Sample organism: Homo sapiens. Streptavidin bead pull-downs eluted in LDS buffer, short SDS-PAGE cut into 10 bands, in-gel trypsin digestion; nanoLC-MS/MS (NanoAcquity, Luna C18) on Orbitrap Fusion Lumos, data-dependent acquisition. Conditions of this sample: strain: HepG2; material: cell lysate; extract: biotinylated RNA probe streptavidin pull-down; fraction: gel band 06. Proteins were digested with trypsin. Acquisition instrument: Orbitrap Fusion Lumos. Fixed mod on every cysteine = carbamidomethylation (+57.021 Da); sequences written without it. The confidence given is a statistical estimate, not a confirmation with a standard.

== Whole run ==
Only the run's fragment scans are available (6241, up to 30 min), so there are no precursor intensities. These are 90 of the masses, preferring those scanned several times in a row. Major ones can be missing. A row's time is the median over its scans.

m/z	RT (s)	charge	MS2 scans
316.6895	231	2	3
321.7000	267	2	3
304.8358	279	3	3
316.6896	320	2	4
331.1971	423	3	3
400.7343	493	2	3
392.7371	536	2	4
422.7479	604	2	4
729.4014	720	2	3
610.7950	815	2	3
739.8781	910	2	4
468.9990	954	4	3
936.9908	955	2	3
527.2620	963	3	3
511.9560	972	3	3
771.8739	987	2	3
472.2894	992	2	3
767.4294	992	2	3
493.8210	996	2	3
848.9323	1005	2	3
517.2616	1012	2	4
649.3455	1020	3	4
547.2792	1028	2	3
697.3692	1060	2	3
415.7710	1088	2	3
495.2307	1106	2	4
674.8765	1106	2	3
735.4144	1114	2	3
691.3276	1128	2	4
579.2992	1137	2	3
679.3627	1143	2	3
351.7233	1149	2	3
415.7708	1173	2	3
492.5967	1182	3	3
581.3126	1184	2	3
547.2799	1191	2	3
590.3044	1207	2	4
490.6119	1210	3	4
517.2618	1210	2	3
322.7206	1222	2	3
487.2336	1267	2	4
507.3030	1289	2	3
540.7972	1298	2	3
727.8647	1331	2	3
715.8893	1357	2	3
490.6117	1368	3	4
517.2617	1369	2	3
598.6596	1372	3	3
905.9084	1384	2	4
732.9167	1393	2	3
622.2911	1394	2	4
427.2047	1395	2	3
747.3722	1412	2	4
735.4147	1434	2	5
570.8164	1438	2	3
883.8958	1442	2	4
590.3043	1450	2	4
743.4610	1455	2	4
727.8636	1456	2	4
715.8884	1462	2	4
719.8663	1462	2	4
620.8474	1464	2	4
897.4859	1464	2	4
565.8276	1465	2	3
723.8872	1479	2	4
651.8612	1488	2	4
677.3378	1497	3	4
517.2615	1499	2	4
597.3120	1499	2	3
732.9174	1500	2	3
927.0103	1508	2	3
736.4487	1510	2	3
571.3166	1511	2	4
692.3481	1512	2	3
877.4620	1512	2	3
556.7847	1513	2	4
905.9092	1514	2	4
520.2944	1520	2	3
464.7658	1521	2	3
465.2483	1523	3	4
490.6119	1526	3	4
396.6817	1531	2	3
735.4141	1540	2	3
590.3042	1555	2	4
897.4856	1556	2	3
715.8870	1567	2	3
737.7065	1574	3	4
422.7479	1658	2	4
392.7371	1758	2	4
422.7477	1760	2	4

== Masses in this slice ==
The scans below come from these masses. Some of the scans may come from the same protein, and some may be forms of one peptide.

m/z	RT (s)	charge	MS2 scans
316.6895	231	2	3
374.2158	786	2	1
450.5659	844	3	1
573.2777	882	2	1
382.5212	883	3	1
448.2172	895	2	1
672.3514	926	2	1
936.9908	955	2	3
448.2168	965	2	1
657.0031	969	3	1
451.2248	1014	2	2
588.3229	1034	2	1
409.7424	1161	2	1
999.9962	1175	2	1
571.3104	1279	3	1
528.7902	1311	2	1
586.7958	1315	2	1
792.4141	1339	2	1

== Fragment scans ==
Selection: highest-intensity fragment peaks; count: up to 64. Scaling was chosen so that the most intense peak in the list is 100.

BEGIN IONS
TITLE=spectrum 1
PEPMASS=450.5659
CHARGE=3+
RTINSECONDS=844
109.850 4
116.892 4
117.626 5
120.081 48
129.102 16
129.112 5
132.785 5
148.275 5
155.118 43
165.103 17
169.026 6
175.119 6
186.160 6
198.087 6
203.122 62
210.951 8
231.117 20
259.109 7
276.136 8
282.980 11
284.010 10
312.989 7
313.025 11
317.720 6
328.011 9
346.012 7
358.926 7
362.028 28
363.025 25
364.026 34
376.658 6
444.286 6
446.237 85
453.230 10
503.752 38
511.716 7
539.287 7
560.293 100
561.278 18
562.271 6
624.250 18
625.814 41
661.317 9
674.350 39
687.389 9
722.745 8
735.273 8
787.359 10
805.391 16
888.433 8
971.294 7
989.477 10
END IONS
Assignments:
* 129.112 = immonium R
* 175.119 = y1
* 203.122 = a2
* 231.117 = b2
* 446.237 = y4
* 453.230 = y8^2+
* 503.752 = y9^2+
* 560.293 = y10^2+
* 625.814 = y11^2+
* 989.477 = y9-17
Top hit: VMITTSRDPSSR
Match confidence: 99%
From: U3 small nucleolar ribonucleoprotein protein IMP4 (IMP4, Q96G21)

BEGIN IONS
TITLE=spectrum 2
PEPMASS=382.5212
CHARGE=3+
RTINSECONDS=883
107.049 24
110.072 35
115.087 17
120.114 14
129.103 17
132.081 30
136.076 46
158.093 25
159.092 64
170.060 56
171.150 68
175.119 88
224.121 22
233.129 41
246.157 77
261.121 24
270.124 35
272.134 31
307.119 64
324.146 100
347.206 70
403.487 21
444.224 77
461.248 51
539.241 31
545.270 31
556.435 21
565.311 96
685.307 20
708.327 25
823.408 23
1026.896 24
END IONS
Assignments:
* 110.072 = immonium H
* 136.076 = immonium Y
* 158.093 = y1-17
* 159.092 = immonium W
* 175.119 = y1
* 246.157 = y2
* 324.146 = b2
* 347.206 = y3
* 444.224 = y4-17
* 461.248 = y4
* 545.270 = y5-17
* 685.307 = b5
* 708.327 = y6-17
Top hit: WHPYTNTAR
Match confidence: 99%
From: U3 small nucleolar ribonucleoprotein protein IMP4 (IMP4, Q96G21)

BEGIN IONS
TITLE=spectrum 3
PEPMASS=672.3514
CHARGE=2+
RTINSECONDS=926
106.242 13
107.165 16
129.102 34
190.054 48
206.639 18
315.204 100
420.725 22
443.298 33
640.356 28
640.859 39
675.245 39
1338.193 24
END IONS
Assignments:
* 129.102 = y1-18
* 190.054 = b1
* 315.204 = y3
* 443.298 = y4
* 640.356 = precursor-64^2+
* 640.859 = precursor-64^2+ 13C
* 675.245 = b5
Top hit: (+42.01)-M(+15.99)QNNEIIKPAK
Match confidence: 90%
From: Myb/SANT-like DNA-binding domain-containing protein 3 (MSANTD3, Q96H12)

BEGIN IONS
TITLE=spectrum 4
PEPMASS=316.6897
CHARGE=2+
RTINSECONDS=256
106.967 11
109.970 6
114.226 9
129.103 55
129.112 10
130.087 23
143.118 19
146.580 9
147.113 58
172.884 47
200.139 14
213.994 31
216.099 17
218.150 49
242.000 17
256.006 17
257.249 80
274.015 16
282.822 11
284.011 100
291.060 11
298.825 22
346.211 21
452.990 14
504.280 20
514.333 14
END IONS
Assignments: no assignments
Top hit: unassigned

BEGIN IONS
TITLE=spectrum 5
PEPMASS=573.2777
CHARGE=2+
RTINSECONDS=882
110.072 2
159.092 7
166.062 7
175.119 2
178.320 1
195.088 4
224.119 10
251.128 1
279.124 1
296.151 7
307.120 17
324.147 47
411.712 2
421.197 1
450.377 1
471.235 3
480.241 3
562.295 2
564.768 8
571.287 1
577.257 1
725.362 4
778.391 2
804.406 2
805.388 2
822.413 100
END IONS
Assignments:
* 110.072 = immonium H
* 159.092 = immonium W
* 175.119 = y1
* 296.151 = a2
* 324.147 = b2
* 411.712 = y7^2+
* 421.197 = b3
* 471.235 = y8-18^2+
* 480.241 = y8^2+
* 562.295 = y5
* 564.768 = precursor-17^2+
* 725.362 = y6
* 804.406 = y7-18
* 805.388 = y7-17
* 822.413 = y7
Top hit: WHPYTNTAR
Match confidence: 99%
From: U3 small nucleolar ribonucleoprotein protein IMP4 (IMP4, Q96G21)

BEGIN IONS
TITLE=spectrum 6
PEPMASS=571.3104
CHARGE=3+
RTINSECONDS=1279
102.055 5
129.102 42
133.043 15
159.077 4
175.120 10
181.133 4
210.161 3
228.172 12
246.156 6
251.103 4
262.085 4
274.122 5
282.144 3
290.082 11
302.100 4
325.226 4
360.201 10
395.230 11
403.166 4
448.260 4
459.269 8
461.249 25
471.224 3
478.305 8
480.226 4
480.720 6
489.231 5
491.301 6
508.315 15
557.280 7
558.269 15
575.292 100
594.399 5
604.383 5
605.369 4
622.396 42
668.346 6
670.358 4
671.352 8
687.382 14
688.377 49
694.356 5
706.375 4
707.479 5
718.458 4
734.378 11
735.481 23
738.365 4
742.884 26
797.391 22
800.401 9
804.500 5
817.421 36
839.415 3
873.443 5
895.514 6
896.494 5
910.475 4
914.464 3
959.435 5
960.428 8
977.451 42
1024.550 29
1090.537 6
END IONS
Assignments:
* 102.055 = immonium E
* 133.043 = immonium C(cam)
* 175.120 = y1
* 210.161 = b2-18
* 228.172 = b2
* 246.156 = y2
* 262.085 = int. CE-28
* 274.122 = int. LC
* 282.144 = int. PPS
* 290.082 = int. CE
* 325.226 = b3
* 360.201 = y3
* 395.230 = int. PPSL
* 403.166 = int. LCE
* 448.260 = b8^2+
* 461.249 = y4
* 480.226 = y8-18^2+
* 480.720 = y8-17^2+
* 489.231 = y8^2+
* 491.301 = b5-18
* 508.315 = int. PPSLL
* 557.280 = y5-18
* 558.269 = y5-17
* 575.292 = y5
* 594.399 = a6
* 604.383 = b6-18
* 605.369 = b6-17
* 622.396 = b6
* 668.346 = int. PPSLLC
* 671.352 = y6-17
* 688.377 = y6
* 694.356 = y12^2+
* 718.458 = b7-17
* 735.481 = b7
* 742.884 = y13^2+
* 800.401 = y7-17
* 817.421 = y7
* 895.514 = b8
* 959.435 = y8-18
* 960.428 = y8-17
* 977.451 = y8
* 1024.550 = b9
* 1090.537 = y9
Top hit: KVPPSLLCEINTNAR
Match confidence: 99%
From: p21-activated protein kinase-interacting protein 1 (PAK1IP1, Q9NWT1)

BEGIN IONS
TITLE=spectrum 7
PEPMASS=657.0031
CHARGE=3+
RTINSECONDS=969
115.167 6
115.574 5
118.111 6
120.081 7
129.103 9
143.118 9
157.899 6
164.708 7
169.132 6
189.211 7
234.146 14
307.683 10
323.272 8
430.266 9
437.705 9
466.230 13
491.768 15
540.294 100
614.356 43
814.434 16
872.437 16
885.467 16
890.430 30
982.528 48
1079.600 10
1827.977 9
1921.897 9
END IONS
Assignments:
* 129.103 = y1-18
* 143.118 = a2
* 234.146 = y2
* 307.683 = y6^2+
* 430.266 = y4
* 466.230 = int. PPAAE
* 491.768 = y10^2+
* 540.294 = y11^2+
* 614.356 = y6
* 814.434 = y8
* 872.437 = b8-18
* 885.467 = y9
* 890.430 = b8
* 982.528 = y10
Top hit: VADM(+15.99)KESLPPAAEPSPVSK
Match confidence: 90%
From: p21-activated protein kinase-interacting protein 1 (PAK1IP1, Q9NWT1)

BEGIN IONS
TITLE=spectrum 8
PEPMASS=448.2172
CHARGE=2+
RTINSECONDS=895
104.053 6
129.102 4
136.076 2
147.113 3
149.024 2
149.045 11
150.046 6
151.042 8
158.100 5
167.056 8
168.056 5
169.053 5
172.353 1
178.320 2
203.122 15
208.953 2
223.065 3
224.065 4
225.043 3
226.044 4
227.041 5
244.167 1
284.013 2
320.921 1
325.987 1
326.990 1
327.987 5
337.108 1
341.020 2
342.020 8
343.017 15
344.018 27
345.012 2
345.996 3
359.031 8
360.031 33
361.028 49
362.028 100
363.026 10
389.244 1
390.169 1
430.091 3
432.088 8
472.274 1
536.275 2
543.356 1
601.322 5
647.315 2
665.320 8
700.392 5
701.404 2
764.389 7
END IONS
Assignments:
* 104.053 = immonium M
* 129.102 = y1-18
* 147.113 = y1
* 203.122 = a2
* 389.244 = y3
* 536.275 = y4
* 601.322 = y5-64
* 647.315 = y5-18
* 665.320 = y5
* 700.392 = y6-64
* 764.389 = y6
Top hit: MVEM(+15.99)LEK
Match confidence: 90%
From: p21-activated protein kinase-interacting protein 1 (PAK1IP1, Q9NWT1)

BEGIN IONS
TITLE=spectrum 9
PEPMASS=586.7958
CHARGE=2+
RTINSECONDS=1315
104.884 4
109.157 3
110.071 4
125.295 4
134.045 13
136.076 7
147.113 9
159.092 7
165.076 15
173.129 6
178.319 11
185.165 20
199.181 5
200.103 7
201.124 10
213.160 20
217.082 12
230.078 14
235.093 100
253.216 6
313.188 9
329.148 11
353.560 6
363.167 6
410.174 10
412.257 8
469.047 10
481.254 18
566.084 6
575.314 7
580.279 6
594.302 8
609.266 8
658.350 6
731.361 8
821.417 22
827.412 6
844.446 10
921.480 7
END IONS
Assignments:
* 110.071 = immonium H
* 147.113 = y1
* 159.092 = immonium W
* 230.078 = b2
* 329.148 = b3
* 594.302 = y4
* 731.361 = y5
* 827.412 = y6-17
* 844.446 = y6
Top hit: NDVLHNFWK
Match confidence: 99%
From: TATA box-binding protein-associated factor RNA polymerase I subunit B (TAF1B, Q53T94)

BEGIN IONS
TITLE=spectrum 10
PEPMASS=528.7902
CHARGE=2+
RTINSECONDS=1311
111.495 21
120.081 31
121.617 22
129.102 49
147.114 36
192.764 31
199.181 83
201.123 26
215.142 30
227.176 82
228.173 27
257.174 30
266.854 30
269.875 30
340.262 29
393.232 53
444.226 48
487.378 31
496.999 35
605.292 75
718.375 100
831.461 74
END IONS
Assignments: no assignments
Top hit: no reliable match

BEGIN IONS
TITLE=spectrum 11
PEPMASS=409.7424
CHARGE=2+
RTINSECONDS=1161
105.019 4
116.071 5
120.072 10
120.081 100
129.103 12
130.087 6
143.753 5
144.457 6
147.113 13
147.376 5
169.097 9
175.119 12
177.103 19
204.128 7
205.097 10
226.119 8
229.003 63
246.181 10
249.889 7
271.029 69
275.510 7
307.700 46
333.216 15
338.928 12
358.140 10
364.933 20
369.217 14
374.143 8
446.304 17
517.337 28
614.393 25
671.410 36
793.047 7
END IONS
Assignments:
* 120.081 = immonium F
* 129.103 = y1-18
* 130.087 = y1-17
* 147.113 = y1
* 169.097 = int. PA
* 177.103 = a2
* 205.097 = b2
* 226.119 = int. GPA
* 246.181 = y2
* 307.700 = y6^2+
* 333.216 = y3
* 369.217 = int. PALS
* 446.304 = y4
* 517.337 = y5
* 614.393 = y6
* 671.410 = y7
Top hit: FGPALSVK
Match confidence: 95%
From: Polyadenylate-binding protein 1 (PABPC1, P11940) (or a close relative)

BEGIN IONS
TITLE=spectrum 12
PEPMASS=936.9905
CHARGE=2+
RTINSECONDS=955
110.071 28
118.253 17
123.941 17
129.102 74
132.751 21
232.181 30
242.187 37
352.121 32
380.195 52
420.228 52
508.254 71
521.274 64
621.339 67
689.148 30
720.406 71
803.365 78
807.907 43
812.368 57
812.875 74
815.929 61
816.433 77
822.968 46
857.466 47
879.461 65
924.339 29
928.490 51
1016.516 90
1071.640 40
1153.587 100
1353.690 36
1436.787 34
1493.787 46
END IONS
Assignments:
* 110.071 = immonium H
* 129.102 = y1-18
* 242.187 = y2-18
* 380.195 = b3
* 420.228 = y3
* 508.254 = b5
* 521.274 = y4
* 621.339 = b6
* 720.406 = b7
* 815.929 = y15^2+
* 816.433 = y15^2+ 13C
* 857.466 = b8
* 879.461 = y8
* 928.490 = precursor-17^2+
* 1016.516 = y9
* 1153.587 = y10
* 1436.787 = y13
* 1493.787 = y14
Top hit: IEHGALVHHSGTITCLK
Match confidence: 99%
From: p21-activated protein kinase-interacting protein 1 (PAK1IP1, Q9NWT1)

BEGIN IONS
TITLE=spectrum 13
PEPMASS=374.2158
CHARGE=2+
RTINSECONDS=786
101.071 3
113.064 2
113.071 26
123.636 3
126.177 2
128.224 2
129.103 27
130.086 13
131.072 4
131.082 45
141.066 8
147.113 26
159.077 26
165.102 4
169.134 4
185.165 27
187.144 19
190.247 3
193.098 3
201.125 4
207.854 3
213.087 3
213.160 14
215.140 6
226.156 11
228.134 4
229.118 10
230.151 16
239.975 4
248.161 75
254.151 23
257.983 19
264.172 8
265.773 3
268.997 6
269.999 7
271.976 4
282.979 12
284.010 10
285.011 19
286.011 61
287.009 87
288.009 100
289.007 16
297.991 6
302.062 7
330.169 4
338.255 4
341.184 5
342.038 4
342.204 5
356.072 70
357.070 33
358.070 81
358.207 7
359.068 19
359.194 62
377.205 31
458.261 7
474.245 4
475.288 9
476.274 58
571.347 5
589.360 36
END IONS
Assignments: no assignments
Top hit: unidentified

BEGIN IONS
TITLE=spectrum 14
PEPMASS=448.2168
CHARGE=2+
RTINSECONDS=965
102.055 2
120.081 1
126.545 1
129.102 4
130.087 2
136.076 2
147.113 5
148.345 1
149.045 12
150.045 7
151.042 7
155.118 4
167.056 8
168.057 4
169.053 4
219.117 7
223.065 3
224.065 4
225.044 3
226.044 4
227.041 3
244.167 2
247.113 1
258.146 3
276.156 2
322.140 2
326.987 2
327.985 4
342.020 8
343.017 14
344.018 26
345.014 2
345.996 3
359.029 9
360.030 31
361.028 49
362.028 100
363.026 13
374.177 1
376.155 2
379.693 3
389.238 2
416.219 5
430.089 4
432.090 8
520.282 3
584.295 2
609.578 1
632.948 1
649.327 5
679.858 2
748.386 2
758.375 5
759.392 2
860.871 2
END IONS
Assignments:
* 102.055 = immonium E
* 129.102 = y1-18
* 130.087 = y1-17
* 147.113 = y1
* 219.117 = a2
* 247.113 = b2
* 258.146 = y2-18
* 276.156 = y2
* 376.155 = b3
* 389.238 = y3
* 416.219 = precursor-64^2+
* 520.282 = y4
* 649.327 = y5
* 748.386 = y6
Top hit: M(+15.99)VEMLEK
Match confidence: 90%
From: p21-activated protein kinase-interacting protein 1 (PAK1IP1, Q9NWT1)

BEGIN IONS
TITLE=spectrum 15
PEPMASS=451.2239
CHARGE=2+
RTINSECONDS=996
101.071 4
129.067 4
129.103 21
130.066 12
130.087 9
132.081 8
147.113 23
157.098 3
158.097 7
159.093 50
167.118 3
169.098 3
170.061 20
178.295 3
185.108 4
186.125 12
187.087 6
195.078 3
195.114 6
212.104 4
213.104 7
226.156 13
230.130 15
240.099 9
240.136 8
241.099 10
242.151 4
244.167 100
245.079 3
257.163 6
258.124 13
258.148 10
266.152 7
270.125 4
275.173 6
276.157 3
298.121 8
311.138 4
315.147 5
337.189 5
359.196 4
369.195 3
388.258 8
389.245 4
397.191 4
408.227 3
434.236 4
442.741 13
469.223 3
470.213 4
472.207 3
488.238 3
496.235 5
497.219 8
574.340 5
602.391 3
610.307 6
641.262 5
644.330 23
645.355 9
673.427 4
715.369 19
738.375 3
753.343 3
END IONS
Assignments:
* 101.071 = int. AG-28
* 129.067 = int. AG
* 129.103 = y1-18
* 130.087 = y1-17
* 147.113 = y1
* 157.098 = int. GV
* 159.093 = immonium W
* 226.156 = y2-18
* 230.130 = a2
* 244.167 = y2
* 245.079 = int. ED
* 258.124 = b2
* 315.147 = b3
* 359.196 = y3
* 488.238 = y4
* 644.330 = y6
* 715.369 = y7
Top hit: WAGVEDPK
Match confidence: 99%
From: U3 small nucleolar ribonucleoprotein protein IMP4 (IMP4, Q96G21)

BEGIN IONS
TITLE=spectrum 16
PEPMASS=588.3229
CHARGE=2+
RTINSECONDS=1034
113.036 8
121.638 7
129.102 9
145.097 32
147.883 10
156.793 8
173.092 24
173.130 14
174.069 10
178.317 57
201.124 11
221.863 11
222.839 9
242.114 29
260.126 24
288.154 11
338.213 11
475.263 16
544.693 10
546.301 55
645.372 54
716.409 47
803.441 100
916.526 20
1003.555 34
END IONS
Assignments:
* 129.102 = y1-18
* 145.097 = a2
* 173.092 = b2
* 173.130 = int. SL-28
* 201.124 = int. SL
* 242.114 = b3-18
* 260.126 = b3
* 803.441 = y8
* 916.526 = y9
* 1003.555 = y10
Top hit: TASLGGGSRLEK
Match confidence: 90%
From: Collagen alpha-1(XVII) chain (COL17A1, Q9UMD9)

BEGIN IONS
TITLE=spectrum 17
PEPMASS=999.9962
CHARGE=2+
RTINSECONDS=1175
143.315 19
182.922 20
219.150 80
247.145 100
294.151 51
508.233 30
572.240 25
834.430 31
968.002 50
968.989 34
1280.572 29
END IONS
Assignments:
* 219.150 = a2
* 247.145 = b2
* 294.151 = y2
* 572.240 = y4
* 834.430 = b8
* 968.002 = precursor-64^2+
* 1280.572 = y10
Top hit: FVVTGSKDETIHIYDM(+15.99)K
Match confidence: 90%
From: p21-activated protein kinase-interacting protein 1 (PAK1IP1, Q9NWT1)

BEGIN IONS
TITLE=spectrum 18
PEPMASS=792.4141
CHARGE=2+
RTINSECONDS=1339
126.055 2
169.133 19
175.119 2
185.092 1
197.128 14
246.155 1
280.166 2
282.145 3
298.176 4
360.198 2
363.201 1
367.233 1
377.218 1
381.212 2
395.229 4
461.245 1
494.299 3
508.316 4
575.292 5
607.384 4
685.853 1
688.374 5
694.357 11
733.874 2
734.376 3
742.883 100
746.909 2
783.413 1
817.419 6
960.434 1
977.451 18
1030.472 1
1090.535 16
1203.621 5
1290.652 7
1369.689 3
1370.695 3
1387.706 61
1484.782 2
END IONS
Compared with scan 6, this peptide measures about 128.10 Da lighter. The peaks in common include that scan's y4, y5, y6, y7, y8, y9, y12^2+ and y13^2+. Shifted by that mass: scan 6's b3 to 197.128 (b2 here), b6 to 494.299 (b5 here), b7 to 607.384 (b6 here).
Assignments:
* 169.133 = a2
* 175.119 = y1
* 185.092 = int. PS
* 197.128 = b2
* 246.155 = y2
* 280.166 = int. PSL-18
* 282.145 = int. PPS
* 298.176 = int. PSL
* 360.198 = y3
* 363.201 = b4-18
* 381.212 = b4
* 395.229 = int. PPSL
* 461.245 = y4
* 494.299 = b5
* 508.316 = int. PPSLL
* 575.292 = y5
* 607.384 = b6
* 688.374 = y6
* 694.357 = y12^2+
* 733.874 = y13-18^2+
* 734.376 = y13-17^2+
* 742.883 = y13^2+
* 783.413 = precursor-18^2+
* 817.419 = y7
* 960.434 = y8-17
* 977.451 = y8
* 1090.535 = y9
* 1203.621 = y10
* 1290.652 = y11
* 1369.689 = y12-18
* 1370.695 = y12-18 13C
* 1387.706 = y12
Top hit: VPPSLLCEINTNAR
Match confidence: 99%
From: p21-activated protein kinase-interacting protein 1 (PAK1IP1, Q9NWT1)

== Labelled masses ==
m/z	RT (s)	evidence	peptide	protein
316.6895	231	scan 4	no label	-
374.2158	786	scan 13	no label	-
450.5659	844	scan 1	VMITTSRDPSSR	IMP4
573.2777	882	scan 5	WHPYTNTAR	IMP4
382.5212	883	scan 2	WHPYTNTAR	IMP4
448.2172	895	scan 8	MVEM(+15.99)LEK	PAK1IP1
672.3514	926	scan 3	(+42.01)-M(+15.99)QNNEIIKPAK	MSANTD3
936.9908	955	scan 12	IEHGALVHHSGTITCLK	PAK1IP1
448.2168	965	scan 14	M(+15.99)VEMLEK	PAK1IP1
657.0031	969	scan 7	VADM(+15.99)KESLPPAAEPSPVSK	PAK1IP1
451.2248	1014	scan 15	WAGVEDPK	IMP4
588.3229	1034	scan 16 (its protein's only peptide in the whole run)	TASLGGGSRLEK	COL17A1 (rests on one peptide)
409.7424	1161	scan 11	FGPALSVK	PABPC1 (or a close relative)
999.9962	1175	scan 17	FVVTGSKDETIHIYDM(+15.99)K	PAK1IP1
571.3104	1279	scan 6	KVPPSLLCEINTNAR	PAK1IP1
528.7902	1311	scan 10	no label	-
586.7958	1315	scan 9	NDVLHNFWK	TAF1B
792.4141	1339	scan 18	VPPSLLCEINTNAR	PAK1IP1

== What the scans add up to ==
- Scans 1, 2, 5 and 15: 3 peptides of U3 small nucleolar ribonucleoprotein protein IMP4 (IMP4, Q96G21). These scans cover residues 77-96 and 275-283 of its 291 residues.
- Scans 6, 7, 8, 12, 14, 17 and 18: 6 peptides of p21-activated protein kinase-interacting protein 1 (PAK1IP1, Q9NWT1). These scans cover residues 54-70, 73-89, 281-295, 306-324 and 375-381 of its 392 residues.